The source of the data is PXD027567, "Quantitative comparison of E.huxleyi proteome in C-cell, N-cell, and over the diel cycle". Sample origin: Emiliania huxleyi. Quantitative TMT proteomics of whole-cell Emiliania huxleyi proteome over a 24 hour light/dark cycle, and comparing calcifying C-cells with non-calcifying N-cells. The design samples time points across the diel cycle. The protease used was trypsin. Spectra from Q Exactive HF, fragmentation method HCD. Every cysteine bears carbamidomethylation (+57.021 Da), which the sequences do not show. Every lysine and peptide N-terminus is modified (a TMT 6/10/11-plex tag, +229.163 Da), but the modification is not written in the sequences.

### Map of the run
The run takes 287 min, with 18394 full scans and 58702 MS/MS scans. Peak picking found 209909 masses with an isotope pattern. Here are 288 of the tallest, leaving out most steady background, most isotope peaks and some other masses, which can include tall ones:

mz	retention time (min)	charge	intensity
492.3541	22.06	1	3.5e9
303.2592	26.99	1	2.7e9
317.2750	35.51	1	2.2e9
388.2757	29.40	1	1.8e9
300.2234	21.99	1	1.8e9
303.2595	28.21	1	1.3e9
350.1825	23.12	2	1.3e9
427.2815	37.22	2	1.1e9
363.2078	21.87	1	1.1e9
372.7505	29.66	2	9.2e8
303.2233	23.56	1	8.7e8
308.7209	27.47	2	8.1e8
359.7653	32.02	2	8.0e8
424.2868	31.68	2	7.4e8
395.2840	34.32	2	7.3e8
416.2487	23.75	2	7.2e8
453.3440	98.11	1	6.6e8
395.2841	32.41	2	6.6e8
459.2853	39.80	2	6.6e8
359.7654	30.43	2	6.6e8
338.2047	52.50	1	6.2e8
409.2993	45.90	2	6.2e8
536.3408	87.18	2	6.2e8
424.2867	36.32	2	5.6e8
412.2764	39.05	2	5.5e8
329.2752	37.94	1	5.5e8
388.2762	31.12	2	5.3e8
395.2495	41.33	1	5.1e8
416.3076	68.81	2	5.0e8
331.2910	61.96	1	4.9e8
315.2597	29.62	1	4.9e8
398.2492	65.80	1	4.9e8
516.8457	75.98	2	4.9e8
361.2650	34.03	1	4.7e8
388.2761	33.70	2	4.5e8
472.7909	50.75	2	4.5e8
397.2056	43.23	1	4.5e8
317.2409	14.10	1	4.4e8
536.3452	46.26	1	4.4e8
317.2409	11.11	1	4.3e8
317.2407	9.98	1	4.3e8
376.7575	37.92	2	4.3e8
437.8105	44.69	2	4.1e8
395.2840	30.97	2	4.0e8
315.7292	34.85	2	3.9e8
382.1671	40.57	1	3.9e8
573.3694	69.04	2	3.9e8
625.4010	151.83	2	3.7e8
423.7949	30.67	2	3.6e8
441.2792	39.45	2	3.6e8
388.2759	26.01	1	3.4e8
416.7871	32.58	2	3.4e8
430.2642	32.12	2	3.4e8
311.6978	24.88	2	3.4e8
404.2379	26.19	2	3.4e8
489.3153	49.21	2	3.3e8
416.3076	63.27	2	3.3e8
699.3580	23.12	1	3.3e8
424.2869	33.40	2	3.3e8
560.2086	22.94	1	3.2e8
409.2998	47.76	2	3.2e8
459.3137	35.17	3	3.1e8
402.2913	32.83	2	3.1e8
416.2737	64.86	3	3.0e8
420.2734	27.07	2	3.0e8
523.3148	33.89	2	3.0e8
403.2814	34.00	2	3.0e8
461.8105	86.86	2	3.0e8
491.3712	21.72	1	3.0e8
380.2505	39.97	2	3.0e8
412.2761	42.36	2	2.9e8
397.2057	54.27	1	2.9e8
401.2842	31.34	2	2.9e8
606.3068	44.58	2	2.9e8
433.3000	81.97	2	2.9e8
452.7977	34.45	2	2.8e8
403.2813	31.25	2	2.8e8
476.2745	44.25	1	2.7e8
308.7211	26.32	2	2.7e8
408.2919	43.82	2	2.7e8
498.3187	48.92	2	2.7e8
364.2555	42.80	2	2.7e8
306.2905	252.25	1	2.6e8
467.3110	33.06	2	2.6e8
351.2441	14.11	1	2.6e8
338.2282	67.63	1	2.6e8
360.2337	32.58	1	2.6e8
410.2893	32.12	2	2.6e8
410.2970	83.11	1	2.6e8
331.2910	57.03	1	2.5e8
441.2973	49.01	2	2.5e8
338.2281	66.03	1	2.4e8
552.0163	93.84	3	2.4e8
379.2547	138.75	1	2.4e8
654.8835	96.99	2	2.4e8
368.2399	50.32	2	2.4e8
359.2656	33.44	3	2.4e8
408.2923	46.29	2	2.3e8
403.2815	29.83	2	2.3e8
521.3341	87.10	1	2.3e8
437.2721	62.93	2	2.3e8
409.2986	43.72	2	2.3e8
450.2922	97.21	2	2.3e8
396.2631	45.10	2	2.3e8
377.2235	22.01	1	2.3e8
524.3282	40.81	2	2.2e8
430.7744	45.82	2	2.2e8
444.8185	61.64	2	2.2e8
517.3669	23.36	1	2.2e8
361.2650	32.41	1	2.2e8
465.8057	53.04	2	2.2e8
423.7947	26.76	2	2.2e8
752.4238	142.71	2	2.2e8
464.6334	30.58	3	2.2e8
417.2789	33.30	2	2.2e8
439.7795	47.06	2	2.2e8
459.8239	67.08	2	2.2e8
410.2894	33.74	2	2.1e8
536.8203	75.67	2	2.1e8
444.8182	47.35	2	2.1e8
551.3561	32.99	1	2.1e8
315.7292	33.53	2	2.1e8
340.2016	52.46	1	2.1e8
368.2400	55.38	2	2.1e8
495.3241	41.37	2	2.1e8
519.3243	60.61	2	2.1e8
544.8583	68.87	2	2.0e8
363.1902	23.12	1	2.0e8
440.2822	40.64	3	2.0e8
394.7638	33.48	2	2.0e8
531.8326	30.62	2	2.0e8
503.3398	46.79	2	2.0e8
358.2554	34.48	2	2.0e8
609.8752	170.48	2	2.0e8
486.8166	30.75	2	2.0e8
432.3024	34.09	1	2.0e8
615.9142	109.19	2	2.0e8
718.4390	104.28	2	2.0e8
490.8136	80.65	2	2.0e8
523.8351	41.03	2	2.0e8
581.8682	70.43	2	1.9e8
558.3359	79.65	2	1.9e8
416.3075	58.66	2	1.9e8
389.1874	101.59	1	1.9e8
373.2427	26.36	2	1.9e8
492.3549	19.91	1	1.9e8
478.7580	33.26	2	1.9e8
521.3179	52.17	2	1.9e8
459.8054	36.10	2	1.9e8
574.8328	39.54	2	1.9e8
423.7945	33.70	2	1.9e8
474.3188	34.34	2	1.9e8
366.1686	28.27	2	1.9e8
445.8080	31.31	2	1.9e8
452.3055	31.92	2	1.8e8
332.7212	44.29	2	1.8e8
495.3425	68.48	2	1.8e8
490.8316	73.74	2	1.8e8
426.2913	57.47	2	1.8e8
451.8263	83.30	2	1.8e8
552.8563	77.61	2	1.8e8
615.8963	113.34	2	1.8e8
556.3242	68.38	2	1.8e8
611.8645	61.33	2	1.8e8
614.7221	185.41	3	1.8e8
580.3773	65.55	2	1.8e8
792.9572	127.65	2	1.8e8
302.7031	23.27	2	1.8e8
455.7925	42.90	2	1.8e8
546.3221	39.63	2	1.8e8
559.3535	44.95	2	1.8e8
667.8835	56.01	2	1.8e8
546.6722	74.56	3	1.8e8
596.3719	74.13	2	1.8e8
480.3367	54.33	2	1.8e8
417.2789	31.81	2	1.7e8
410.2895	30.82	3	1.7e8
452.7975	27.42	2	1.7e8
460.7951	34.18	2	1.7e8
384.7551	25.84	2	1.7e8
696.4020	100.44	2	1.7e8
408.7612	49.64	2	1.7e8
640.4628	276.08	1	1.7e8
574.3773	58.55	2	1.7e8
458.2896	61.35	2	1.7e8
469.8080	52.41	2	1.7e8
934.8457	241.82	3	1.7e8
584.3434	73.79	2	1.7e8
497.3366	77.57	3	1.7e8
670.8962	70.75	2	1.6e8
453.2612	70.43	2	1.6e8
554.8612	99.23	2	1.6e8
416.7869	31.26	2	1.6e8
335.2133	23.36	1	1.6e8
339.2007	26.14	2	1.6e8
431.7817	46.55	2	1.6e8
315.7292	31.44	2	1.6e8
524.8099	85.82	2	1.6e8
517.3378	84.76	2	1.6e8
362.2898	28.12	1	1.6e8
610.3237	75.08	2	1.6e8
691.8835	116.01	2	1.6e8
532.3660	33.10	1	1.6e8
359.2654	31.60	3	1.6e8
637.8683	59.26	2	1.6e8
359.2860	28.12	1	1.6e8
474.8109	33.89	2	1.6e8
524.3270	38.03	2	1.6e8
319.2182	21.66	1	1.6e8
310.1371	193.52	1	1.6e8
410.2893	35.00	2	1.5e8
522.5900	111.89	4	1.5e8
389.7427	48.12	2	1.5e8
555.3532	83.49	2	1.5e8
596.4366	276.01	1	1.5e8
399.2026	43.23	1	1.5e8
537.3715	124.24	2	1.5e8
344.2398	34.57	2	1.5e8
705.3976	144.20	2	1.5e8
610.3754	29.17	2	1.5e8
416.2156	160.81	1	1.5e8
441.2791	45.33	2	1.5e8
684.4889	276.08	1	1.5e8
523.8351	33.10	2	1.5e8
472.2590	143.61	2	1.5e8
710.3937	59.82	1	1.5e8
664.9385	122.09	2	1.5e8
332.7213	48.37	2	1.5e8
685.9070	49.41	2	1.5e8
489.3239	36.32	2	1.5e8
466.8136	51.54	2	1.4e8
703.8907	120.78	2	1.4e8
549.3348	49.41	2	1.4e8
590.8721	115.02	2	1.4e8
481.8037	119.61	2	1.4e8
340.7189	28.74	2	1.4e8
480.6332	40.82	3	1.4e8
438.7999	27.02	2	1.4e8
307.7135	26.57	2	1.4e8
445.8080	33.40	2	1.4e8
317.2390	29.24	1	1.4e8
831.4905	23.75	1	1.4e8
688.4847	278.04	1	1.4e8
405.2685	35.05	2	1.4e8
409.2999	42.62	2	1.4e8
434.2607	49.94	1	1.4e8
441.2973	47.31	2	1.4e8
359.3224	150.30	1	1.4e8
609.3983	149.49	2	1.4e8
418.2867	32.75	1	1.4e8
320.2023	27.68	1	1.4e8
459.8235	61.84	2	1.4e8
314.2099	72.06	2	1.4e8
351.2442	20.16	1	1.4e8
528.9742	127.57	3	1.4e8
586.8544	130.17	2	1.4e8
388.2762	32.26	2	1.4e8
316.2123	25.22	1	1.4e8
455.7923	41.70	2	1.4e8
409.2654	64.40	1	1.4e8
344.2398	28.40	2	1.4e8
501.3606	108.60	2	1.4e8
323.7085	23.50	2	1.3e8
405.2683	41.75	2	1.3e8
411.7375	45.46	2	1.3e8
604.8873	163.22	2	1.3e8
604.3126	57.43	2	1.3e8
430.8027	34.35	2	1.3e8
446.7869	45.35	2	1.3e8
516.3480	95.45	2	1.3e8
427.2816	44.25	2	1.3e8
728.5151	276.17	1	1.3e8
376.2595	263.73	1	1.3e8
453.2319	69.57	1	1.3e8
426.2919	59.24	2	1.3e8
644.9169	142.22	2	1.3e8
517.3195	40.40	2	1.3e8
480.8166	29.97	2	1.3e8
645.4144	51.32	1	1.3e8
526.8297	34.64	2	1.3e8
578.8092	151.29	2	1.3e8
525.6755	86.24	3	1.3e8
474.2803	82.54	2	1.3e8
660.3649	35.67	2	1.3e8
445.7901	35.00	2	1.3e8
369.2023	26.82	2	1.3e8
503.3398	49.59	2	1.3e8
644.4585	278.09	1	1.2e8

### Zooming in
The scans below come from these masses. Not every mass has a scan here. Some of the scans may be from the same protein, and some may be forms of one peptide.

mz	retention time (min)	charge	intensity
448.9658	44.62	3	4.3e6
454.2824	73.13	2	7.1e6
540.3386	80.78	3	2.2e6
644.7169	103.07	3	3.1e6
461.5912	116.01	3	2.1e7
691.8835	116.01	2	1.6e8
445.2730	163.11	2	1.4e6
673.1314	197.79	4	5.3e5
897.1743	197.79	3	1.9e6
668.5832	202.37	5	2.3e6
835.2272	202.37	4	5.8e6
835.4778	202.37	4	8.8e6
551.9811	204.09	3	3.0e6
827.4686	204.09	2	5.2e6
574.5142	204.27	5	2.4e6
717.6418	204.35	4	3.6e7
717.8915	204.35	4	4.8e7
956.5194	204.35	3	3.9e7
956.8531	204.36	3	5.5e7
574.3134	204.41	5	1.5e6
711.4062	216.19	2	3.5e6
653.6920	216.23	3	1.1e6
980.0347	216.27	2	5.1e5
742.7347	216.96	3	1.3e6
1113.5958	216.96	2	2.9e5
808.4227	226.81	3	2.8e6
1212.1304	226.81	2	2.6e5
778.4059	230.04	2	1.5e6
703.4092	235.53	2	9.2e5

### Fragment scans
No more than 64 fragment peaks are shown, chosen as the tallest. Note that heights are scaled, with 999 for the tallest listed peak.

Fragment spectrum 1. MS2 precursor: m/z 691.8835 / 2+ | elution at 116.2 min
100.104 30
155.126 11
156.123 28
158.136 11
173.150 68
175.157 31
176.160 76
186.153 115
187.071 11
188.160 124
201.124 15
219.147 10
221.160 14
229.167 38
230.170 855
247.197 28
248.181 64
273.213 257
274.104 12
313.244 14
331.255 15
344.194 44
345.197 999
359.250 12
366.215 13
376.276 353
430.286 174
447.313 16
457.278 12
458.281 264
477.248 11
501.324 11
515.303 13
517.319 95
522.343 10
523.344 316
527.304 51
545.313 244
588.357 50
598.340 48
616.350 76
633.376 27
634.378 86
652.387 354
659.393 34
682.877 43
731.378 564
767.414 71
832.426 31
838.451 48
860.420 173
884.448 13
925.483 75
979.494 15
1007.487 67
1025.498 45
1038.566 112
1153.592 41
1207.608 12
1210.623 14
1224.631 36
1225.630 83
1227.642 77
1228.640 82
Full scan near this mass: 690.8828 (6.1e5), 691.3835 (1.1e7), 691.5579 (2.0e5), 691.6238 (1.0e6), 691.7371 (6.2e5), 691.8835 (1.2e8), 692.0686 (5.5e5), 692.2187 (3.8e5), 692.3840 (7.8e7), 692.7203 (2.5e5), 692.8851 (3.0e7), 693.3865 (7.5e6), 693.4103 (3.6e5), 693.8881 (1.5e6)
Assignment: DLSADEFK (99%)
Interpreted peaks: 376.28 (y1); 523.34 (y2); 652.39 (y3); 767.41 (y4); 838.45 (y5); 925.48 (y6); 1038.57 (y7); 345.20 (b1); 458.28 (b2); 545.31 (b3); 616.35 (b4); 731.38 (b5); 860.42 (b6); 1007.49 (b7); 359.25 (y1-NH3); 634.38 (y3-H2O); 527.30 (b3-H2O); 598.34 (b4-H2O); 430.29 (a2); 517.32 (a3); 588.36 (a4); 832.43 (a6); 979.49 (a7); 682.88 (precursor-H2O^2); 187.07 (int. AD); 201.12 (int. LS); 274.10 (int. SAD); 230.17 (intact tag)

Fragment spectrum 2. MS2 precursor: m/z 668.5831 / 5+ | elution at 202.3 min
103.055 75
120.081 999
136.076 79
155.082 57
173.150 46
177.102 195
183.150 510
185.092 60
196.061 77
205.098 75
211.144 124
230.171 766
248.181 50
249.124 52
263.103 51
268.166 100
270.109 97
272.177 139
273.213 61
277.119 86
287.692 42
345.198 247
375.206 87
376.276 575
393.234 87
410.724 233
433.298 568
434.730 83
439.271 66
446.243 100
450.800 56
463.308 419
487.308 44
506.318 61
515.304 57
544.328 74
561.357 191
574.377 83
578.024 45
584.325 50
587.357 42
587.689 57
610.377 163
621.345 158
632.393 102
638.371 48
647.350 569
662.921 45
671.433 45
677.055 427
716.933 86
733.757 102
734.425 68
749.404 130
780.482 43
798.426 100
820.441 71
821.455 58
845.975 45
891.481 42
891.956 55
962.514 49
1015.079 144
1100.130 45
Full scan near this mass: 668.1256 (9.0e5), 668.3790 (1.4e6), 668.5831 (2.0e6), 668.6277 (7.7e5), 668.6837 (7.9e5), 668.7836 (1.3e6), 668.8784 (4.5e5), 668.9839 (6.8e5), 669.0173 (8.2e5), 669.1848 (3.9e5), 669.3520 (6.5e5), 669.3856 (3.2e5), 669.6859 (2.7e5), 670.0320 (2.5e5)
Assignment: LKAETALRPGYTPGDLGFDPLGFSK with an M+1 precursor (90%)
Interpreted peaks: 376.28 (y1); 463.31 (y2); 610.38 (y3); 780.48 (y5); 439.27 (y6^2); 450.80 (b4^2); 671.43 (b8^2); 587.36 (b12^3); 1015.08 (b15^2); 677.06 (b15^3); 1100.13 (b17^2); 733.76 (b17^3); 662.92 (b8-NH3^2); 268.17 (int. PLG); 270.11 (int. PGD); 120.08 (Imm-F); 136.08 (Imm-Y); 230.17 (intact tag); 587.69 (b12^3 13C)

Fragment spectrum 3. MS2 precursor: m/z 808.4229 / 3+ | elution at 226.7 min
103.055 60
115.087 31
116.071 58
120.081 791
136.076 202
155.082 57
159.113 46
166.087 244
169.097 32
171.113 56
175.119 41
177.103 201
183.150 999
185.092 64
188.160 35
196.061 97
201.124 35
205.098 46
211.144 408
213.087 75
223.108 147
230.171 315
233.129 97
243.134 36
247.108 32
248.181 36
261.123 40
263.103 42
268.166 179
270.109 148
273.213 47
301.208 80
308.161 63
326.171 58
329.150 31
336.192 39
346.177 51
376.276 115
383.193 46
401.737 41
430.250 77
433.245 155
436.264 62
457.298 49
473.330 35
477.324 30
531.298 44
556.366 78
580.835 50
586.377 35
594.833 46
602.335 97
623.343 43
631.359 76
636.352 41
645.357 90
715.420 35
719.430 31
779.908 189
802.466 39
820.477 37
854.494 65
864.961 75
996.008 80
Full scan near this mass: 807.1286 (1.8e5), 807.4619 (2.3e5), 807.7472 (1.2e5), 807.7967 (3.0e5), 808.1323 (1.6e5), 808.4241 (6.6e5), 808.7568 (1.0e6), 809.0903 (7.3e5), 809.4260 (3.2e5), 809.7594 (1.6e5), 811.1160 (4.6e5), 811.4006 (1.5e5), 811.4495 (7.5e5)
Assignment: AETALRPGYTPGDLGFDPLGF (99%)
Interpreted peaks: 166.09 (y1); 223.11 (y2); 336.19 (y3); 433.25 (y4); 301.21 (b1); 430.25 (b2); 531.30 (b3); 602.34 (b4); 715.42 (b5); 436.26 (b6^2); 594.83 (b9^2); 645.36 (b10^2); 779.91 (b13^2); 864.96 (b15^2); 996.01 (b17^2); 205.10 (y2-H2O); 854.49 (b6-NH3); 636.35 (b10-H2O^2); 273.21 (a1); 268.17 (int. PLG); 270.11 (int. PGD); 326.17 (int. DPL); 383.19 (int. PGDL); 120.08 (Imm-F); 136.08 (Imm-Y); 230.17 (intact tag)

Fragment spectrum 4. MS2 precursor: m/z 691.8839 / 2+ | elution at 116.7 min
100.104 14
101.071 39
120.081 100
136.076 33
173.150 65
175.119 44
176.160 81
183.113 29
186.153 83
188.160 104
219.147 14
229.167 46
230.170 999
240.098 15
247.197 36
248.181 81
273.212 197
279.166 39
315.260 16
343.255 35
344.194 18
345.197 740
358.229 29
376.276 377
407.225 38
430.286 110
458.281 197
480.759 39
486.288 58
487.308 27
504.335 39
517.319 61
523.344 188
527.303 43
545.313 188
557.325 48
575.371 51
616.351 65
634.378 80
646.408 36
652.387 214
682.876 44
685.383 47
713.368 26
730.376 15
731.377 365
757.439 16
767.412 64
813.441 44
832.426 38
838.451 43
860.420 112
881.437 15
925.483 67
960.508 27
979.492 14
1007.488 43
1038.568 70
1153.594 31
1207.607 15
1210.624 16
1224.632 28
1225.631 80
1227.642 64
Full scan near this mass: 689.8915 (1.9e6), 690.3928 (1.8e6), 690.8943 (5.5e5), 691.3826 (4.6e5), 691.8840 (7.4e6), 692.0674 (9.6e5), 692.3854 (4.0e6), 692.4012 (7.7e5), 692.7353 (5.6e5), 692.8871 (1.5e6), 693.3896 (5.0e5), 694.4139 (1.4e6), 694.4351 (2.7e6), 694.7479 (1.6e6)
The same precursor as scan 1. Recurring here: scan 1's b7, y1, y2, y3, y4, y5, y6 and y7.
Assignment: DLSADEFK (99%)
Interpreted peaks: 376.28 (y1); 523.34 (y2); 652.39 (y3); 767.41 (y4); 838.45 (y5); 925.48 (y6); 1038.57 (y7); 345.20 (b1); 458.28 (b2); 545.31 (b3); 616.35 (b4); 731.38 (b5); 860.42 (b6); 1007.49 (b7); 634.38 (y3-H2O); 527.30 (b3-H2O); 713.37 (b5-H2O); 430.29 (a2); 517.32 (a3); 832.43 (a6); 979.49 (a7); 682.88 (precursor-H2O^2); 120.08 (Imm-F); 230.17 (intact tag)

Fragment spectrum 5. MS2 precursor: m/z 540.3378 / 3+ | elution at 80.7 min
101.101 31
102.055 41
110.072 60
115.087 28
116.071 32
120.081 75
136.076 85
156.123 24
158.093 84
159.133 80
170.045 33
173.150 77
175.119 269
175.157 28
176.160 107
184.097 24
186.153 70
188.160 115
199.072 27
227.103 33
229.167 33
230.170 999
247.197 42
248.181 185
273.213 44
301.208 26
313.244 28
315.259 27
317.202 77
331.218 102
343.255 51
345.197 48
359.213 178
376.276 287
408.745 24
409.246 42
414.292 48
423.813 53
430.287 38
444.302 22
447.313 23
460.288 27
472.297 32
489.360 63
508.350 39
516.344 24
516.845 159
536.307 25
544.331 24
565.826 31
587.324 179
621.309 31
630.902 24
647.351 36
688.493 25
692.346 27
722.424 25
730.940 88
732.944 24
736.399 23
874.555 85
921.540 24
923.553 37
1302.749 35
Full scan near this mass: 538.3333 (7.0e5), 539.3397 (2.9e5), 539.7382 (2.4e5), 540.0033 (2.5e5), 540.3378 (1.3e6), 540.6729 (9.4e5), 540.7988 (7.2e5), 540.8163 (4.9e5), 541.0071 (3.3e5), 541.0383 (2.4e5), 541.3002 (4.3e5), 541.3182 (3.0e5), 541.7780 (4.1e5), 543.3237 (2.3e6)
Assignment: ELDGEKLK (99%)
Interpreted peaks: 376.28 (y1); 489.36 (y2); 423.81 (y3^2); 516.85 (y5^2); 630.90 (y7^2); 359.21 (b1); 472.30 (b2); 587.32 (b3); 565.83 (b6^2); 331.22 (a1); 444.30 (a2); 544.33 (int. GEK); 102.06 (Imm-E); 230.17 (intact tag)

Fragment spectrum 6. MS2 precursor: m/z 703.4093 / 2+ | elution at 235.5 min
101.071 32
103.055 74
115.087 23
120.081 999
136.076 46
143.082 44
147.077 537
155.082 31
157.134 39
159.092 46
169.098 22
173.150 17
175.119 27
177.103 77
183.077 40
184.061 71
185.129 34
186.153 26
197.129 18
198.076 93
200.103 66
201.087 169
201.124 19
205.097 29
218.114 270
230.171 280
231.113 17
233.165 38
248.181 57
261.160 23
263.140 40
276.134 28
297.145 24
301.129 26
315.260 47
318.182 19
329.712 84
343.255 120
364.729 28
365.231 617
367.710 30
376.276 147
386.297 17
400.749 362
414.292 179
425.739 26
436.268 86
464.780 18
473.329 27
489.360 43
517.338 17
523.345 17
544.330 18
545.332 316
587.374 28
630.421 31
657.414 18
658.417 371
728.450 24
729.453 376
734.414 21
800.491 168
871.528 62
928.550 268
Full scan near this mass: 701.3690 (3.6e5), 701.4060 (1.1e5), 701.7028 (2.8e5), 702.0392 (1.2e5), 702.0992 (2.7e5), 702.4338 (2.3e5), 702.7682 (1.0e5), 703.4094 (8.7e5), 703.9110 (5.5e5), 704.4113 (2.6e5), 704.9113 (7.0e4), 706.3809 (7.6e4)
Assignment: LAMIAAAGFLAQ (99%)
Interpreted peaks: 147.08 (y1); 218.11 (y2); 343.26 (b1); 414.29 (b2); 545.33 (b3); 658.42 (b4); 729.45 (b5); 800.49 (b6); 871.53 (b7); 928.55 (b8); 200.10 (y2-H2O); 201.09 (y2-NH3); 315.26 (a1); 386.30 (a2); 517.34 (a3); 630.42 (a4); 115.09 (int. AA-CO); 143.08 (int. AA); 157.13 (int. IA-CO); 177.10 (int. GF-CO); 185.13 (int. IA); 205.10 (int. GF); 233.17 (int. FL-CO); 261.16 (int. FL); 276.13 (int. AGF); 318.18 (int. GFL); 101.07 (Imm-Q); 120.08 (Imm-F); 230.17 (intact tag)

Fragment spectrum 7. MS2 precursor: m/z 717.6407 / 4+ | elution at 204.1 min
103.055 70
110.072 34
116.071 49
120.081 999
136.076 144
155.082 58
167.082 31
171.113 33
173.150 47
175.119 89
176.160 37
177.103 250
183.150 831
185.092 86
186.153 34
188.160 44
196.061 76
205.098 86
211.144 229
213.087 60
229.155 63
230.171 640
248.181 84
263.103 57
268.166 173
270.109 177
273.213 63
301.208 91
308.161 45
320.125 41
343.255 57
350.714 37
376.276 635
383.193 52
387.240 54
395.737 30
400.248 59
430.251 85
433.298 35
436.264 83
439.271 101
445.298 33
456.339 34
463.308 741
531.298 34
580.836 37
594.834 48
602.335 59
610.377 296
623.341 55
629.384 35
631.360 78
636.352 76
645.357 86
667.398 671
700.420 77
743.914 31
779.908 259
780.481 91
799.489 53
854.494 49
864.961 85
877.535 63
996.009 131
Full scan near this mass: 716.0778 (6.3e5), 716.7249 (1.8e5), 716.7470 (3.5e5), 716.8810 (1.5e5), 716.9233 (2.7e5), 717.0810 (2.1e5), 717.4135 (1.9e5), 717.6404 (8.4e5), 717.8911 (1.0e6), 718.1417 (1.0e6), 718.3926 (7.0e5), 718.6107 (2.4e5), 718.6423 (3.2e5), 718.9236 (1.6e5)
Relative to scan 3, this peptide measures about 444.29 Da heavier. Recurring here: scan 3's b3, b4, b6^2, b9^2, b10^2, b13^2, b15^2 and b17^2. Moved by the same mass: scan 3's y1 to 610.38 (y3 here), y2 to 667.40 (y4 here), y3 to 780.48 (y5 here), y4 to 877.54 (y6 here).
Assignment: AETALRPGYTPGDLGFDPLGFSK (99%)
Interpreted peaks: 376.28 (y1); 463.31 (y2); 610.38 (y3); 667.40 (y4); 780.48 (y5); 877.54 (y6); 439.27 (y6^2); 301.21 (b1); 430.25 (b2); 531.30 (b3); 602.34 (b4); 436.26 (b6^2); 594.83 (b9^2); 645.36 (b10^2); 779.91 (b13^2); 864.96 (b15^2); 996.01 (b17^2); 445.30 (y2-H2O); 854.49 (b6-NH3); 636.35 (b10-H2O^2); 273.21 (a1); 155.08 (int. PG); 171.11 (int. LG); 177.10 (int. GF-CO); 183.15 (int. PL-CO); 185.09 (int. DP-CO); 205.10 (int. GF); 211.14 (int. PL); 213.09 (int. DP); 263.10 (int. FD); 268.17 (int. PLG); 270.11 (int. PGD); 320.13 (int. GFD); 383.19 (int. PGDL); 120.08 (Imm-F); 136.08 (Imm-Y); 230.17 (intact tag)

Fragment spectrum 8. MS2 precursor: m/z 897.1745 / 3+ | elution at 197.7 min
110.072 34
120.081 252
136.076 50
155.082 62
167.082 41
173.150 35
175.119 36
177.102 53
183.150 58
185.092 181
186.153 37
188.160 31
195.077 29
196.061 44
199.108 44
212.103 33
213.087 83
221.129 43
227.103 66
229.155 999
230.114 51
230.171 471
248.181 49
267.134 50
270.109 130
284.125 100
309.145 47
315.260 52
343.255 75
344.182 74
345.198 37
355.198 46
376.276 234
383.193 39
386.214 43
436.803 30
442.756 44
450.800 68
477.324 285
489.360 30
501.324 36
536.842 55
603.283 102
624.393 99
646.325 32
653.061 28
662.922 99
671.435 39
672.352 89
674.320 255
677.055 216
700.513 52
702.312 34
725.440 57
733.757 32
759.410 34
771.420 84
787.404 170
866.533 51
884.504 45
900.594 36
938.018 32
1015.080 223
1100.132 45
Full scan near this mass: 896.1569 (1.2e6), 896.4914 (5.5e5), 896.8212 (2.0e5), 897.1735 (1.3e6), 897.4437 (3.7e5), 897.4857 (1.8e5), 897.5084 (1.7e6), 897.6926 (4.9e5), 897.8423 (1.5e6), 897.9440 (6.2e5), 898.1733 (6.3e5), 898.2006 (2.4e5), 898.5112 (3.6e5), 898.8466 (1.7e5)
Assignment: LKAETALRPGYTPGDLGFDPL (99%)
Interpreted peaks: 229.16 (y2); 344.18 (y3); 343.26 (b1); 700.51 (b2); 900.59 (b4); 450.80 (b4^2); 501.32 (b5^2); 536.84 (b6^2); 671.44 (b8^2); 1015.08 (b15^2); 1100.13 (b17^2); 662.92 (b8-NH3^2); 315.26 (a1); 270.11 (int. PGD); 383.19 (int. PGDL); 120.08 (Imm-F); 136.08 (Imm-Y); 230.17 (intact tag)

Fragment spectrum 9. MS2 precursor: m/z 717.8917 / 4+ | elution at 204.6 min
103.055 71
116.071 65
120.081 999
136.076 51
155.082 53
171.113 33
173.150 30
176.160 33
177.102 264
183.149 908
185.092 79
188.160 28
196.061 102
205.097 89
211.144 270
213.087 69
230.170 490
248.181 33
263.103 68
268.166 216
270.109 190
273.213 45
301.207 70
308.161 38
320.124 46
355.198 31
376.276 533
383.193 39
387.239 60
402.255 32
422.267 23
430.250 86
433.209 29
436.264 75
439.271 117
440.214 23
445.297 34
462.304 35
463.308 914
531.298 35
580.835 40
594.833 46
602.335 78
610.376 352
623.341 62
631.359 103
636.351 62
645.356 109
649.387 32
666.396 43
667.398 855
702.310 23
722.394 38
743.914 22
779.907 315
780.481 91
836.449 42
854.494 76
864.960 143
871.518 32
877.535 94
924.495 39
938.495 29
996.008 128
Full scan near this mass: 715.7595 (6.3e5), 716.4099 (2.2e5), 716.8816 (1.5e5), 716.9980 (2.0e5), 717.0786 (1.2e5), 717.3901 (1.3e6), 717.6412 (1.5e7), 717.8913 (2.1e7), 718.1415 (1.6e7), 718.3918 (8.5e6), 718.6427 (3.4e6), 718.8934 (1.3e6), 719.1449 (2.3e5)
Assignment: AETALRPGYTPGDLGFDPLGFSK with an M+1 precursor (99%)
Interpreted peaks: 376.28 (y1); 463.31 (y2); 610.38 (y3); 667.40 (y4); 780.48 (y5); 877.54 (y6); 439.27 (y6^2); 301.21 (b1); 430.25 (b2); 531.30 (b3); 602.34 (b4); 871.52 (b6); 436.26 (b6^2); 594.83 (b9^2); 645.36 (b10^2); 722.39 (b12^2); 779.91 (b13^2); 836.45 (b14^2); 864.96 (b15^2); 938.50 (b16^2); 996.01 (b17^2); 445.30 (y2-H2O); 649.39 (y4-H2O); 854.49 (b6-NH3); 636.35 (b10-H2O^2); 273.21 (a1); 402.26 (a2); 155.08 (int. PG); 171.11 (int. LG); 177.10 (int. GF-CO); 183.15 (int. PL-CO); 185.09 (int. DP-CO); 205.10 (int. GF); 211.14 (int. PL); 213.09 (int. DP); 263.10 (int. FD); 268.17 (int. PLG); 270.11 (int. PGD); 320.12 (int. GFD); 383.19 (int. PGDL); 433.21 (int. DLGF); 440.21 (int. PGDLG); 120.08 (Imm-F); 136.08 (Imm-Y); 230.17 (intact tag)

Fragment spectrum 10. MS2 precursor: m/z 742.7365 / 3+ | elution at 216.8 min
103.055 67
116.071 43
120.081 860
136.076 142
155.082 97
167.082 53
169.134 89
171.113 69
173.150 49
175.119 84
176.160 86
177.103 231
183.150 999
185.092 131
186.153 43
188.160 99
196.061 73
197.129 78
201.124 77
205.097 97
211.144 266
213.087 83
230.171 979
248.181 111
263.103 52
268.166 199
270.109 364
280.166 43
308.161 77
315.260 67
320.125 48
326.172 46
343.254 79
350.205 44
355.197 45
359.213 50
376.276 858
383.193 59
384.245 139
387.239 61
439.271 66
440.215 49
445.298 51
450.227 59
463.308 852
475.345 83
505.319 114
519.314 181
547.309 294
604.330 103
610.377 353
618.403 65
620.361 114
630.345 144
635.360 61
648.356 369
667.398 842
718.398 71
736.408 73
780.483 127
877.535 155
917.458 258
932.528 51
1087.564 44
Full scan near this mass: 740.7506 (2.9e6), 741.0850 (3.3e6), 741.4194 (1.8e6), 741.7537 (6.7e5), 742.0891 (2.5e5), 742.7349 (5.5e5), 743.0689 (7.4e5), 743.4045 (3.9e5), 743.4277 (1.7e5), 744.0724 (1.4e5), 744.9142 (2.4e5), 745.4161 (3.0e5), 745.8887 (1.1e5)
Compared with scan 7, the neutral mass is about 641.35 Da lighter. The peaks in common include scan 7's y1, y2, y3, y4, y5, y6 and y6^2.
Assignment: PGYTPGDLGFDPLGFSK (99%)
Interpreted peaks: 376.28 (y1); 463.31 (y2); 610.38 (y3); 667.40 (y4); 780.48 (y5); 877.54 (y6); 439.27 (y6^2); 384.25 (b2); 547.31 (b3); 648.36 (b4); 917.46 (b7); 1087.56 (b9); 445.30 (y2-H2O); 630.35 (b4-H2O); 519.31 (a3); 620.36 (a4); 155.08 (int. PG); 171.11 (int. LG); 177.10 (int. GF-CO); 183.15 (int. PL-CO); 185.09 (int. DP-CO); 205.10 (int. GF); 211.14 (int. PL); 213.09 (int. DP); 263.10 (int. FD); 268.17 (int. PLG); 270.11 (int. PGD); 320.13 (int. GFD); 326.17 (int. DPL); 383.19 (int. PGDL); 440.22 (int. PGDLG); 120.08 (Imm-F); 136.08 (Imm-Y); 230.17 (intact tag)

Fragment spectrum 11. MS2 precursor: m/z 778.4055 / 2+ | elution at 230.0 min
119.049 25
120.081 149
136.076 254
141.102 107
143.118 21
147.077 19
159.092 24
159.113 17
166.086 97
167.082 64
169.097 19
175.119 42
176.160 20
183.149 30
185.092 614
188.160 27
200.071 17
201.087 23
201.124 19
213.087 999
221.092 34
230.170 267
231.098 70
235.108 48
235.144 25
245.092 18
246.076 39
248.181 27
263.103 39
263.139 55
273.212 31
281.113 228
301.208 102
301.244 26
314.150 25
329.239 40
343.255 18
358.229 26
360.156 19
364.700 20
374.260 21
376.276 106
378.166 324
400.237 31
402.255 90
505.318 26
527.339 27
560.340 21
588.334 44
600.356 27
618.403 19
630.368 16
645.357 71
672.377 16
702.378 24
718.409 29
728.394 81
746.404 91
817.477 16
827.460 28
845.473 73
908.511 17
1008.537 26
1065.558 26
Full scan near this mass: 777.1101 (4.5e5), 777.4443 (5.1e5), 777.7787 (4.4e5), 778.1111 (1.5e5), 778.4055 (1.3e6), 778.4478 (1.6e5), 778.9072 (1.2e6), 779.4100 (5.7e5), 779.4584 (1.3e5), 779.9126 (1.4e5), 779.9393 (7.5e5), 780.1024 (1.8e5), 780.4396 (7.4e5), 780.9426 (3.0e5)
Assignment: ATWGTVYGLPDF (99%)
Interpreted peaks: 166.09 (y1); 281.11 (y2); 378.17 (y3); 301.21 (b1); 402.26 (b2); 588.33 (b3); 645.36 (b4); 746.40 (b5); 845.47 (b6); 1008.54 (b7); 1065.56 (b8); 263.10 (y2-H2O); 360.16 (y3-H2O); 728.39 (b5-H2O); 827.46 (b6-H2O); 273.21 (a1); 374.26 (a2); 560.34 (a3); 718.41 (a5); 817.48 (a6); 120.08 (Imm-F); 136.08 (Imm-Y); 159.09 (Imm-W); 230.17 (intact tag)

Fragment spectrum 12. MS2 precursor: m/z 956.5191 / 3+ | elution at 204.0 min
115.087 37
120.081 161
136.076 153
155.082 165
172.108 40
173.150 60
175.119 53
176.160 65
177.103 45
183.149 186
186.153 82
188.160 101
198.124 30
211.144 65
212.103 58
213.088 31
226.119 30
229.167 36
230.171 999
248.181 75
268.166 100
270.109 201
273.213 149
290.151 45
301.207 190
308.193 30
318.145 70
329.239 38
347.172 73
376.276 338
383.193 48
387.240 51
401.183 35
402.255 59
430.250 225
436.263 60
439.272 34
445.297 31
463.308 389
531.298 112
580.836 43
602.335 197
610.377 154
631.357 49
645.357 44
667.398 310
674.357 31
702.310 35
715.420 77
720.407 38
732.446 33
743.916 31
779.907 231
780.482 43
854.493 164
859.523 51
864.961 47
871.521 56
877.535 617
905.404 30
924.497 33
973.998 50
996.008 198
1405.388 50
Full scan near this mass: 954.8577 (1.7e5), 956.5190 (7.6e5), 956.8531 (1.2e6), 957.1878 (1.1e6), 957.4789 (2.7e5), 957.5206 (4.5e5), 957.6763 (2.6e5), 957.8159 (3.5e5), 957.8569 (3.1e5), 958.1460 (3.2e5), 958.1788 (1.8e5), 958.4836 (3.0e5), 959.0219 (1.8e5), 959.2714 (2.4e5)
Same neutral mass as scan 7, in a different charge state and at about the same time. Shared peaks include that scan's b17^2, y1, y2, y3, y4, y5, y6 and y6^2.
Assignment: AETALRPGYTPGDLGFDPLGFSK (99%)
Interpreted peaks: 376.28 (y1); 463.31 (y2); 610.38 (y3); 667.40 (y4); 780.48 (y5); 877.54 (y6); 439.27 (y6^2); 301.21 (b1); 430.25 (b2); 531.30 (b3); 602.34 (b4); 715.42 (b5); 871.52 (b6); 436.26 (b6^2); 645.36 (b10^2); 779.91 (b13^2); 864.96 (b15^2); 996.01 (b17^2); 445.30 (y2-H2O); 859.52 (y6-H2O); 854.49 (b6-NH3); 273.21 (a1); 402.26 (a2); 155.08 (int. PG); 183.15 (int. PL-CO); 211.14 (int. PL); 213.09 (int. DP); 268.17 (int. PLG); 270.11 (int. PGD); 318.15 (int. PGY); 383.19 (int. PGDL); 120.08 (Imm-F); 136.08 (Imm-Y); 230.17 (intact tag)

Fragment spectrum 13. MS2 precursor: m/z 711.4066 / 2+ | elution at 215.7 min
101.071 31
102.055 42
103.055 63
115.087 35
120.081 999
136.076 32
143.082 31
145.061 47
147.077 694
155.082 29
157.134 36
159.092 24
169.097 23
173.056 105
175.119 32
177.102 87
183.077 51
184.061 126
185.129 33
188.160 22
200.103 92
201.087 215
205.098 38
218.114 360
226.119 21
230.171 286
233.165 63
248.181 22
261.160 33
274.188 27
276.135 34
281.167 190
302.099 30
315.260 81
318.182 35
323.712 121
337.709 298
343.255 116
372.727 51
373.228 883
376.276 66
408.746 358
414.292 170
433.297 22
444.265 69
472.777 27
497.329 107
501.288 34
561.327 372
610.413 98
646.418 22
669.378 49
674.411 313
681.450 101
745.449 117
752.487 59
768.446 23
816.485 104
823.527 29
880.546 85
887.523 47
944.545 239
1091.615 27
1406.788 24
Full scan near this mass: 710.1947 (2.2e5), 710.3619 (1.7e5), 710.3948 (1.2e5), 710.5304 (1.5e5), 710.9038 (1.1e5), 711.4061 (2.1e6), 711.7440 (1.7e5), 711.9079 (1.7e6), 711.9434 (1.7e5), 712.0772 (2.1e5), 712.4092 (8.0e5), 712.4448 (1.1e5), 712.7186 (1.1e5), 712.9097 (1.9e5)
Relative to scan 6, this peptide measures about 15.99 Da heavier. The peaks in common include scan 6's b1, b2, y1 and y2. Shifted by that mass: scan 6's b3 to 561.33, b4 to 674.41, b5 to 745.45, b6 to 816.49, b7 to 887.52.
Assignment: LAM[Oxidation]IAAAGFLAQ (99%)
Interpreted peaks: 147.08 (y1); 218.11 (y2); 343.26 (b1); 414.29 (b2); 561.33 (b3); 674.41 (b4); 745.45 (b5); 816.49 (b6); 887.52 (b7); 944.55 (b8); 1091.62 (b9); 200.10 (y2-H2O); 201.09 (y2-NH3); 497.33 (b3-CH4SO); 610.41 (b4-CH4SO); 681.45 (b5-CH4SO); 752.49 (b6-CH4SO); 823.53 (b7-CH4SO); 880.55 (b8-CH4SO); 315.26 (a1); 646.42 (a4); 115.09 (int. AA-CO); 143.08 (int. AA); 157.13 (int. IA-CO); 177.10 (int. GF-CO); 185.13 (int. IA); 205.10 (int. GF); 233.17 (int. FL-CO); 261.16 (int. FL); 276.14 (int. AGF); 318.18 (int. GFL); 101.07 (Imm-Q); 120.08 (Imm-F); 230.17 (intact tag)

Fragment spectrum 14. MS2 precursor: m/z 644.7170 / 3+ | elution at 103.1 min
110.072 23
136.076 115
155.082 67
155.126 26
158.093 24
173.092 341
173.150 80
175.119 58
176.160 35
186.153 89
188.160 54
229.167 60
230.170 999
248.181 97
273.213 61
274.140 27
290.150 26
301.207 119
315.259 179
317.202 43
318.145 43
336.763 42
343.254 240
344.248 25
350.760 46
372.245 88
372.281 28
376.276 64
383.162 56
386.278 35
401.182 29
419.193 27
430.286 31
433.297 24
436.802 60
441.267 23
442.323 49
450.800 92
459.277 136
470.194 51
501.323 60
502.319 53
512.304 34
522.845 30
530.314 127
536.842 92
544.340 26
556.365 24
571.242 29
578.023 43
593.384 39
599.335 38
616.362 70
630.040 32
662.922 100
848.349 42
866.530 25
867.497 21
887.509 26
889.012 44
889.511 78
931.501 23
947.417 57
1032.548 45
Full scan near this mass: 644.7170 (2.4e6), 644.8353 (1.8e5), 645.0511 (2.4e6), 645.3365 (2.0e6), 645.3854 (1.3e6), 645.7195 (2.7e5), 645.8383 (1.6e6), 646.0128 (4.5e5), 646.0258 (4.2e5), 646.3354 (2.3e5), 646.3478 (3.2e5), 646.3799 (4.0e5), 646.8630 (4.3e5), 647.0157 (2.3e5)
Compared with scan 8, the neutral mass is about 757.37 Da lighter. Recurring here: scan 8's b1, b4^2, b5^2 and b6^2.
Assignment: LKAETALRPGYTPG (99%)
Interpreted peaks: 173.09 (y2); 274.14 (y3); 931.50 (y9); 1032.55 (y10); 343.25 (b1); 350.76 (b2^2); 386.28 (b3^2); 450.80 (b4^2); 501.32 (b5^2); 536.84 (b6^2); 593.38 (b7^2); 155.08 (y2-H2O); 419.19 (y4-H2O); 662.92 (b8-NH3^2); 315.26 (a1); 318.15 (int. PGY); 136.08 (Imm-Y); 230.17 (intact tag)

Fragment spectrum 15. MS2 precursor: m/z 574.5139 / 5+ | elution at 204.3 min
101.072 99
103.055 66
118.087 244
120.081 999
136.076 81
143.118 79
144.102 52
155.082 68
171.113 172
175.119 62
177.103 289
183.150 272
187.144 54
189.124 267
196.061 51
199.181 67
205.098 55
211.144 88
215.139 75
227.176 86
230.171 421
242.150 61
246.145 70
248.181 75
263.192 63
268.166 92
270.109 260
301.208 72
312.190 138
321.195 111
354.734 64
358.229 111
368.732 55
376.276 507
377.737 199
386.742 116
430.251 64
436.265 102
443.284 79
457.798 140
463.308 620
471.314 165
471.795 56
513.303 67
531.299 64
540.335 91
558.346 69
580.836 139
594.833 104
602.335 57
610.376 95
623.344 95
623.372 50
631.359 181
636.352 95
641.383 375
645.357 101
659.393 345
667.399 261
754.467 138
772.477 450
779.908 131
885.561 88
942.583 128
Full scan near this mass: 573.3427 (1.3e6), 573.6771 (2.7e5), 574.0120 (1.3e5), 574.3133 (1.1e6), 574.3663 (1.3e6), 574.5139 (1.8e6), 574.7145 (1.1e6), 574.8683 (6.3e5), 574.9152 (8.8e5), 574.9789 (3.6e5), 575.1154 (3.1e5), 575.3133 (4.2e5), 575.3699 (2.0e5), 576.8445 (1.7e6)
Assignment: AETALRPGYTPGDLGFDPLGFSK with an M+1 precursor (99%)
Interpreted peaks: 376.28 (y1); 463.31 (y2); 610.38 (y3); 667.40 (y4); 301.21 (b1); 430.25 (b2); 531.30 (b3); 602.34 (b4); 436.27 (b6^2); 513.30 (b8^2); 594.83 (b9^2); 645.36 (b10^2); 779.91 (b13^2); 636.35 (b10-H2O^2); 268.17 (int. PLG); 270.11 (int. PGD); 120.08 (Imm-F); 136.08 (Imm-Y); 230.17 (intact tag)

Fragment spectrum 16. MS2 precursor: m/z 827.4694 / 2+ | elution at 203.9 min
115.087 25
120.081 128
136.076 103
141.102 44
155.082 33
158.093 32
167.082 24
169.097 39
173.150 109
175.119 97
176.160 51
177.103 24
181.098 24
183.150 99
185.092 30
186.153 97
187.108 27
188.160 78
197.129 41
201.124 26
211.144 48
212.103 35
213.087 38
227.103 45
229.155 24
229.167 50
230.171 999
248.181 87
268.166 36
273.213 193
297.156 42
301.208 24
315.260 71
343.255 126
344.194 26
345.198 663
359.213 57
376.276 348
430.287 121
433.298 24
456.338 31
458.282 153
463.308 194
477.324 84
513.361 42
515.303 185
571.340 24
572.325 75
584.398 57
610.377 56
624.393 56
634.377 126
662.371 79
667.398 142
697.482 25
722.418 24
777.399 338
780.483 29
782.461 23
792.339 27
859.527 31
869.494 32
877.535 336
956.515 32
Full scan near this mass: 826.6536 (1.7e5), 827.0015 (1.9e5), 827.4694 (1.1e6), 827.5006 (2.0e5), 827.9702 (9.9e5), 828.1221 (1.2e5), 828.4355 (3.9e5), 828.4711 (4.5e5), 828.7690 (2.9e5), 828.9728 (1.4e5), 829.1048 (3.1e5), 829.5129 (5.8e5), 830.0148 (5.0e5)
Against scan 10, this peptide measures about 572.26 Da lighter. Shared peaks include scan 10's y1, y2, y3, y4, y5 and y6. Moved by the same mass: that scan's b7 to 345.20 (b1 here), b9 to 515.30 (b3 here).
Assignment: DLGFDPLGFSK (99%)
Interpreted peaks: 376.28 (y1); 463.31 (y2); 610.38 (y3); 667.40 (y4); 780.48 (y5); 877.54 (y6); 345.20 (b1); 458.28 (b2); 515.30 (b3); 662.37 (b4); 777.40 (b5); 859.53 (y6-H2O); 430.29 (a2); 634.38 (a4); 183.15 (int. PL-CO); 185.09 (int. DP-CO); 211.14 (int. PL); 213.09 (int. DP); 268.17 (int. PLG); 120.08 (Imm-F); 230.17 (intact tag)

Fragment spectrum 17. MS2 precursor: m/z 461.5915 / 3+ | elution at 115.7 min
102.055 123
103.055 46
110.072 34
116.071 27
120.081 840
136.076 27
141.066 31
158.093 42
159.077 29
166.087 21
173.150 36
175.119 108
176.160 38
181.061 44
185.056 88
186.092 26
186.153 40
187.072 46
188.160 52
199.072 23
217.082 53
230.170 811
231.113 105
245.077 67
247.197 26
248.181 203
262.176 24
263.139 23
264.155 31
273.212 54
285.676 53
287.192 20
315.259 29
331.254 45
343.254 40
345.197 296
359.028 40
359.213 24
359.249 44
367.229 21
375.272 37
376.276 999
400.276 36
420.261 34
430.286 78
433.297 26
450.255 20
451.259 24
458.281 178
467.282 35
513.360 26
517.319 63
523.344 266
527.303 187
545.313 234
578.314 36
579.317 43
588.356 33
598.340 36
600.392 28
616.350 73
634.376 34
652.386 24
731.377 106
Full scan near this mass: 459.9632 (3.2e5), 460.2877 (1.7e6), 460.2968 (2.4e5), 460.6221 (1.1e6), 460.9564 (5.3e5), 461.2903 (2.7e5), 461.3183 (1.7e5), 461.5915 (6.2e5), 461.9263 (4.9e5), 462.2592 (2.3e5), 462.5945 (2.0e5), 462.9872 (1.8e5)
The same neutral mass as scan 1, in a different charge state. Recurring here: that scan's b1, b2, b3, b4, b5, y1, y2 and y3.
Assignment: DLSADEFK (99%)
Interpreted peaks: 376.28 (y1); 523.34 (y2); 262.18 (y2^2); 652.39 (y3); 345.20 (b1); 458.28 (b2); 545.31 (b3); 616.35 (b4); 731.38 (b5); 359.25 (y1-NH3); 634.38 (y3-H2O); 527.30 (b3-H2O); 598.34 (b4-H2O); 430.29 (a2); 517.32 (a3); 588.36 (a4); 141.07 (int. SA-H2O); 159.08 (int. SA); 187.07 (int. AD); 217.08 (int. DE-CO); 245.08 (int. DE); 102.06 (Imm-E); 120.08 (Imm-F); 230.17 (intact tag)

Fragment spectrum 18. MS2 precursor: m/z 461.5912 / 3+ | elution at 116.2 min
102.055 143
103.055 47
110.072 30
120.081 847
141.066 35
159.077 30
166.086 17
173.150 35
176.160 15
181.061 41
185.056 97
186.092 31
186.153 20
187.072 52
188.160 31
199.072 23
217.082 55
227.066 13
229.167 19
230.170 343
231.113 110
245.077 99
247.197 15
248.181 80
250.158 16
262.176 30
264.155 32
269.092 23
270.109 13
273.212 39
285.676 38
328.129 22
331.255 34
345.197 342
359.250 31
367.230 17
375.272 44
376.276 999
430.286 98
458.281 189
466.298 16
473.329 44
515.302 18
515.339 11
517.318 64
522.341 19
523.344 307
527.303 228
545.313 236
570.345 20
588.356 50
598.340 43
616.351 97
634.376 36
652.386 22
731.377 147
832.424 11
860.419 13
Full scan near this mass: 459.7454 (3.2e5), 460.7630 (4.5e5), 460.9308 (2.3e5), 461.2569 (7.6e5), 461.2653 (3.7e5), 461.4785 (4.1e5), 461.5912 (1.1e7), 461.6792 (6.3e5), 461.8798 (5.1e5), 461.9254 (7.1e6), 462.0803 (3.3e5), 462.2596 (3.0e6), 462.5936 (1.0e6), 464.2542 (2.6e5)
Same neutral mass as scan 1, in a different charge state and at about the same time. Recurring here: scan 1's b2, b3, b4, b5, b6, y1, y2 and y3.
Assignment: DLSADEFK (99%)
Interpreted peaks: 376.28 (y1); 523.34 (y2); 262.18 (y2^2); 652.39 (y3); 345.20 (b1); 458.28 (b2); 545.31 (b3); 616.35 (b4); 731.38 (b5); 860.42 (b6); 359.25 (y1-NH3); 634.38 (y3-H2O); 527.30 (b3-H2O); 598.34 (b4-H2O); 430.29 (a2); 517.32 (a3); 588.36 (a4); 832.42 (a6); 141.07 (int. SA-H2O); 159.08 (int. SA); 187.07 (int. AD); 217.08 (int. DE-CO); 227.07 (int. DE-H2O); 245.08 (int. DE); 102.06 (Imm-E); 120.08 (Imm-F); 230.17 (intact tag)

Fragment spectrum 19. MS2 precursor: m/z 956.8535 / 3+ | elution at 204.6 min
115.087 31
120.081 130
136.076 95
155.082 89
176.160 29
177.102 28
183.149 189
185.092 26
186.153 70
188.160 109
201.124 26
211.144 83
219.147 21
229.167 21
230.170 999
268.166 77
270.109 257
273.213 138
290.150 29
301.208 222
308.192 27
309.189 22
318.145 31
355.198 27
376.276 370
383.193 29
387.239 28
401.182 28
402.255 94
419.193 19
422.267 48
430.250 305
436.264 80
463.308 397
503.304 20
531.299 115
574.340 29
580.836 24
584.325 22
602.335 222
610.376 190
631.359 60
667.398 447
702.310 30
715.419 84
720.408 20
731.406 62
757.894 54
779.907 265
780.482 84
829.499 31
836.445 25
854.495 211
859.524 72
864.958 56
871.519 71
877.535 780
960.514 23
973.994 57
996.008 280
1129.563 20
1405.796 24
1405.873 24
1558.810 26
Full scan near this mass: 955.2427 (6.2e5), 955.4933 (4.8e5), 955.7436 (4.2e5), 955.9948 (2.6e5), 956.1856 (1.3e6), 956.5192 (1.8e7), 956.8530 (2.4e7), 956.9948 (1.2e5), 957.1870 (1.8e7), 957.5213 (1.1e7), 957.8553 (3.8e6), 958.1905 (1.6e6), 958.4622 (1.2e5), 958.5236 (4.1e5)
Assignment: AETALRPGYTPGDLGFDPLGFSK with an M+1 precursor (99%)
Interpreted peaks: 376.28 (y1); 463.31 (y2); 610.38 (y3); 667.40 (y4); 780.48 (y5); 877.54 (y6); 301.21 (b1); 430.25 (b2); 531.30 (b3); 602.34 (b4); 715.42 (b5); 871.52 (b6); 436.26 (b6^2); 1558.81 (b13); 779.91 (b13^2); 836.45 (b14^2); 864.96 (b15^2); 996.01 (b17^2); 859.52 (y6-H2O); 584.33 (b4-H2O); 854.50 (b6-NH3); 273.21 (a1); 402.26 (a2); 503.30 (a3); 574.34 (a4); 155.08 (int. PG); 183.15 (int. PL-CO); 211.14 (int. PL); 268.17 (int. PLG); 270.11 (int. PGD); 318.15 (int. PGY); 383.19 (int. PGDL); 419.19 (int. PGYT); 120.08 (Imm-F); 136.08 (Imm-Y); 230.17 (intact tag)

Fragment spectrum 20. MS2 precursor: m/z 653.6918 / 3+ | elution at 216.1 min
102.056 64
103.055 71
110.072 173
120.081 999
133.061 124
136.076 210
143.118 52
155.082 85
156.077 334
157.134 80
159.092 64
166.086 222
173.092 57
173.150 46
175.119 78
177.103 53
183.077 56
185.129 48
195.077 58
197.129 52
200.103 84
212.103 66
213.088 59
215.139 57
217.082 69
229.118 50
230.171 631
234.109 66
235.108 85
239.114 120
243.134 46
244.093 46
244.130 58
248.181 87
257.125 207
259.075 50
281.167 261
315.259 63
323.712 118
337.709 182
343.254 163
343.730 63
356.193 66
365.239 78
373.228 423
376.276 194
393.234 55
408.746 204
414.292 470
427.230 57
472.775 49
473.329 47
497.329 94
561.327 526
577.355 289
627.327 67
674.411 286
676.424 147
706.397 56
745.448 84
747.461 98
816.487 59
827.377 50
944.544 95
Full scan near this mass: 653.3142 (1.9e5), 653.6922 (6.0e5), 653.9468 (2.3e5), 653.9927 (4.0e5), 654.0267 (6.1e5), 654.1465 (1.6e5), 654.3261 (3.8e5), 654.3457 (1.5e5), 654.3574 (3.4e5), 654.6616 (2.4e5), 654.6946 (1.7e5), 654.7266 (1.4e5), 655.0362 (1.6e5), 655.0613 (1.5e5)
Compared with scan 13, this peptide measures about 537.25 Da heavier. Recurring here: that scan's b1, b2, b3, b4, b5, b6 and b8.
Assignment: LAM[Oxidation]IAAAGFLAQEAVTH (99%)
Interpreted peaks: 156.08 (y1); 257.13 (y2); 356.19 (y3); 427.23 (y4); 343.25 (b1); 414.29 (b2); 561.33 (b3); 674.41 (b4); 745.45 (b5); 816.49 (b6); 944.54 (b8); 239.11 (y2-H2O); 497.33 (b3-CH4SO); 315.26 (a1); 157.13 (int. IA-CO); 185.13 (int. IA); 200.10 (int. AQ); 102.06 (Imm-E); 110.07 (Imm-H); 120.08 (Imm-F); 230.17 (intact tag)

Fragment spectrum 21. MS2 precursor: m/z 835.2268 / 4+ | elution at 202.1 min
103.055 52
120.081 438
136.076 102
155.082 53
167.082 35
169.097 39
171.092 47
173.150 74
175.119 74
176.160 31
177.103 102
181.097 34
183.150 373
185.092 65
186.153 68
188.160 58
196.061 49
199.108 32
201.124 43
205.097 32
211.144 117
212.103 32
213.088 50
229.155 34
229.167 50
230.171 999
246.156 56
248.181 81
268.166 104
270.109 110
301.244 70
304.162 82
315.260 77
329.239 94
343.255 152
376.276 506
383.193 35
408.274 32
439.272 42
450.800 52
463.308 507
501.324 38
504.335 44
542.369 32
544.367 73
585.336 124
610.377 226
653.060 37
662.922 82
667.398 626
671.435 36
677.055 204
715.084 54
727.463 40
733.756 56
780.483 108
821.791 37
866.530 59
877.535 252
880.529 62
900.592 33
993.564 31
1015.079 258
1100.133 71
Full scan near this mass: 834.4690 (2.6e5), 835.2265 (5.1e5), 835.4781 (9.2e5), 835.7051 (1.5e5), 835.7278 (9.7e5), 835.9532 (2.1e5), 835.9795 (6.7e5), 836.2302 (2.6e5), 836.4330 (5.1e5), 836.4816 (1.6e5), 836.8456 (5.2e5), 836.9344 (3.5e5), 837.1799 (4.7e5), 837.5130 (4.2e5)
Relative to scan 12, this peptide measures about 470.34 Da heavier. Recurring here: scan 12's y1, y2, y3, y4, y5, y6 and y6^2. Shifted by that mass, divided by the ion's charge: that scan's b2 to 900.59 (b4 here), b6^2 to 671.44 (b8^2 here), b10^2 to 880.53 (b12^2 here), b13^2 to 1015.08 (b15^2 here), b15^2 to 1100.13 (b17^2 here).
Assignment: LKAETALRPGYTPGDLGFDPLGFSK (99%)
Interpreted peaks: 376.28 (y1); 463.31 (y2); 610.38 (y3); 667.40 (y4); 780.48 (y5); 877.54 (y6); 439.27 (y6^2); 343.26 (b1); 900.59 (b4); 450.80 (b4^2); 501.32 (b5^2); 671.44 (b8^2); 880.53 (b12^2); 1015.08 (b15^2); 677.06 (b15^3); 1100.13 (b17^2); 733.76 (b17^3); 662.92 (b8-NH3^2); 315.26 (a1); 155.08 (int. PG); 177.10 (int. GF-CO); 181.10 (int. TP-H2O); 183.15 (int. PL-CO); 185.09 (int. DP-CO); 199.11 (int. TP); 205.10 (int. GF); 211.14 (int. PL); 213.09 (int. DP); 268.17 (int. PLG); 270.11 (int. PGD); 383.19 (int. PGDL); 120.08 (Imm-F); 136.08 (Imm-Y); 230.17 (intact tag)

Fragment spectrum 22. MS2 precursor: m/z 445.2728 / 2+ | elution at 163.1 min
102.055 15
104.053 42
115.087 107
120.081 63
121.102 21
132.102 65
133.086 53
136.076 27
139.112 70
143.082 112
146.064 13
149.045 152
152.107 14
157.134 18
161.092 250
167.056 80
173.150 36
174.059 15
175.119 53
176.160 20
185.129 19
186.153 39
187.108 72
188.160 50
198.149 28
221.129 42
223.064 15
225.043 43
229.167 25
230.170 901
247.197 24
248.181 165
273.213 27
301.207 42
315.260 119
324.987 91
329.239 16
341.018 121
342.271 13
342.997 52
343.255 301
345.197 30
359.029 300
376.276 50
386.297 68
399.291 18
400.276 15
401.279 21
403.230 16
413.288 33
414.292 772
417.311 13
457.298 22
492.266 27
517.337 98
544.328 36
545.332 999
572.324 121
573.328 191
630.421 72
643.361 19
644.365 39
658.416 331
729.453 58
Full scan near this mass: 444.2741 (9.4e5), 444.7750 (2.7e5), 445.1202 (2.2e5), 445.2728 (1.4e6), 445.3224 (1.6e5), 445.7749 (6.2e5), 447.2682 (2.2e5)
Compared with scan 6, the neutral mass is about 516.27 Da lighter. Shared peaks include scan 6's b1, b2, b3, b4 and b5.
Assignment: LAMIAAA (85%); or LAMLAAA (5%)
I/L variants: identical fragment masses.
Interpreted peaks, taking the likeliest candidate: 161.09 (y2); 343.26 (b1); 414.29 (b2); 545.33 (b3); 658.42 (b4); 729.45 (b5); 143.08 (y2-H2O); 315.26 (a1); 386.30 (a2); 517.34 (a3); 630.42 (a4); 157.13 (int. IA-CO); 185.13 (int. IA); 104.05 (Imm-M); 230.17 (intact tag)

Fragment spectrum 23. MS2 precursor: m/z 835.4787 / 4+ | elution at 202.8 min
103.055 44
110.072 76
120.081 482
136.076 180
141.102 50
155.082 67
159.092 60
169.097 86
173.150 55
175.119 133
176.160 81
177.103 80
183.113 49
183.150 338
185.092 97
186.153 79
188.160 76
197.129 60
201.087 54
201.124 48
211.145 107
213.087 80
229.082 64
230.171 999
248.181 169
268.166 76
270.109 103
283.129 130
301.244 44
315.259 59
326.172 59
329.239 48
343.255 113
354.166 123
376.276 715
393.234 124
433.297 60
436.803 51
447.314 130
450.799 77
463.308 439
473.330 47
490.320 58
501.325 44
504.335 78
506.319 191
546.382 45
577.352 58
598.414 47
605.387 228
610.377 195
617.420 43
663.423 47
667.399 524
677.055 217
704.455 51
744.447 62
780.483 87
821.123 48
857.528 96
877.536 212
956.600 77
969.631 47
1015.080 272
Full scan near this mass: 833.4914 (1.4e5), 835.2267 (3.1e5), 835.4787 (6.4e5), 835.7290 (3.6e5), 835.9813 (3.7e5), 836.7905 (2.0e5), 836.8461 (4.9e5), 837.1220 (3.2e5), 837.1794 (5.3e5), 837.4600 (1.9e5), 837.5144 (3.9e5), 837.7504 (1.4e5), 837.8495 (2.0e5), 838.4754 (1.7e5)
Assignment: LKAETALRPGYTPGDLGFDPLGFSK with an M+1 precursor (90%)
Interpreted peaks: 376.28 (y1); 463.31 (y2); 610.38 (y3); 667.40 (y4); 780.48 (y5); 877.54 (y6); 343.26 (b1); 450.80 (b4^2); 501.33 (b5^2); 1015.08 (b15^2); 677.06 (b15^3); 821.12 (b19^3); 315.26 (a1); 155.08 (int. PG); 183.15 (int. PL-CO); 185.09 (int. DP-CO); 201.09 (int. AE); 211.15 (int. PL); 213.09 (int. DP); 268.17 (int. PLG); 270.11 (int. PGD); 326.17 (int. DPL); 120.08 (Imm-F); 136.08 (Imm-Y); 230.17 (intact tag)

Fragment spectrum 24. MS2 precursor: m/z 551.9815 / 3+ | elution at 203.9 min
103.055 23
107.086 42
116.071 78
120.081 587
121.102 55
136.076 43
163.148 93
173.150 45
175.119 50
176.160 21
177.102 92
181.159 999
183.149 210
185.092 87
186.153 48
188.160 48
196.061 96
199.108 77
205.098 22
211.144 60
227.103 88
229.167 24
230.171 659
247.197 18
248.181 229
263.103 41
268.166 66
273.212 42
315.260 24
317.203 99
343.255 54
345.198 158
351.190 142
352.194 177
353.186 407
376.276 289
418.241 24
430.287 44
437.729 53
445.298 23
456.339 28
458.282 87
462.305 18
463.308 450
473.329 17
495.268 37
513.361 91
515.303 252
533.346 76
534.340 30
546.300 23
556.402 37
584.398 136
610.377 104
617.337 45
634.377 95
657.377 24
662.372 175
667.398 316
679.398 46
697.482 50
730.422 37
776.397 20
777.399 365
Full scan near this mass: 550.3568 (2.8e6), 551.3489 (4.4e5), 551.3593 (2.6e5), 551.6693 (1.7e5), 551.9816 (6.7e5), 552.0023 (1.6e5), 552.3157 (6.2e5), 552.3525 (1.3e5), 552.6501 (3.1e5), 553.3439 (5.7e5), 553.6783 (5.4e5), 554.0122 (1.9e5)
The same neutral mass as scan 16, at another charge and at about the same time. Recurring here: that scan's b2, b3, b4, b5, y1, y2, y3 and y4.
Assignment: DLGFDPLGFSK (99%)
Interpreted peaks: 376.28 (y1); 463.31 (y2); 610.38 (y3); 667.40 (y4); 345.20 (b1); 458.28 (b2); 515.30 (b3); 662.37 (b4); 777.40 (b5); 445.30 (y2-H2O); 317.20 (a1); 430.29 (a2); 634.38 (a4); 546.30 (precursor-NH3^3); 268.17 (int. PLG); 120.08 (Imm-F); 230.17 (intact tag)

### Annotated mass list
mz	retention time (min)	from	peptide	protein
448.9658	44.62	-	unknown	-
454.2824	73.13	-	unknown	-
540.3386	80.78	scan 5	ELDGEKLK	Lhcf75
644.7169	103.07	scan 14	LKAETALRPGYTPG	Lhcf75
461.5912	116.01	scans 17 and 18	DLSADEFK	Lhcf75
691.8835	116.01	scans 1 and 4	DLSADEFK	Lhcf75
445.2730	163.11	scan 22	LAMIAAA	Lhcf75
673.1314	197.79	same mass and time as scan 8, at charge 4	LKAETALRPGYTPGDLGFDPL	Lhcf75
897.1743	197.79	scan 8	LKAETALRPGYTPGDLGFDPL	Lhcf75
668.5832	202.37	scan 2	LKAETALRPGYTPGDLGFDPLGFSK with an M+1 precursor	Lhcf75
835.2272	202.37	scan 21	LKAETALRPGYTPGDLGFDPLGFSK	Lhcf75
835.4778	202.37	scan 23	LKAETALRPGYTPGDLGFDPLGFSK with an M+1 precursor	Lhcf75
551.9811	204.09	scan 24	DLGFDPLGFSK	Lhcf75
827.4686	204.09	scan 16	DLGFDPLGFSK	Lhcf75
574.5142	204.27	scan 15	AETALRPGYTPGDLGFDPLGFSK with an M+1 precursor	Lhcf75
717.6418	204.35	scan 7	AETALRPGYTPGDLGFDPLGFSK	Lhcf75
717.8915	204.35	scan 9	AETALRPGYTPGDLGFDPLGFSK with an M+1 precursor	Lhcf75
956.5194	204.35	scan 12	AETALRPGYTPGDLGFDPLGFSK	Lhcf75
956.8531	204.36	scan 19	AETALRPGYTPGDLGFDPLGFSK with an M+1 precursor	Lhcf75
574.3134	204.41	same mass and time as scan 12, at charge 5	AETALRPGYTPGDLGFDPLGFSK	Lhcf75
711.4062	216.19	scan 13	LAM[Oxidation]IAAAGFLAQ	Lhcf75
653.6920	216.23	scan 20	LAM[Oxidation]IAAAGFLAQEAVTH	Lhcf75
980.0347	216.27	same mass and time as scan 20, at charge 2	LAM[Oxidation]IAAAGFLAQEAVTH	Lhcf75
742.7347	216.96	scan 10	PGYTPGDLGFDPLGFSK	Lhcf75
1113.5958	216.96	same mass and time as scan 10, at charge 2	PGYTPGDLGFDPLGFSK	Lhcf75
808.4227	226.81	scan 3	AETALRPGYTPGDLGFDPLGF	Lhcf75
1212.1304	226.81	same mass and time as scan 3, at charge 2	AETALRPGYTPGDLGFDPLGF	Lhcf75
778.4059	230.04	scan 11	ATWGTVYGLPDF	Lhcf75
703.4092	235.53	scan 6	LAMIAAAGFLAQ	Lhcf75

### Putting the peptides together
- Scans 1, 2, 3, 4, 5, 6, 7, 8, 9, 10, 11, 12, 13, 14, 15, 16, 17, 18, 19, 20, 21, 22, 23 and 24: 13 peptides of Light harvesting protein (Lhcf75, R1EFU9). These scans cover residues 143-181 and 193-221 of its 221 residues.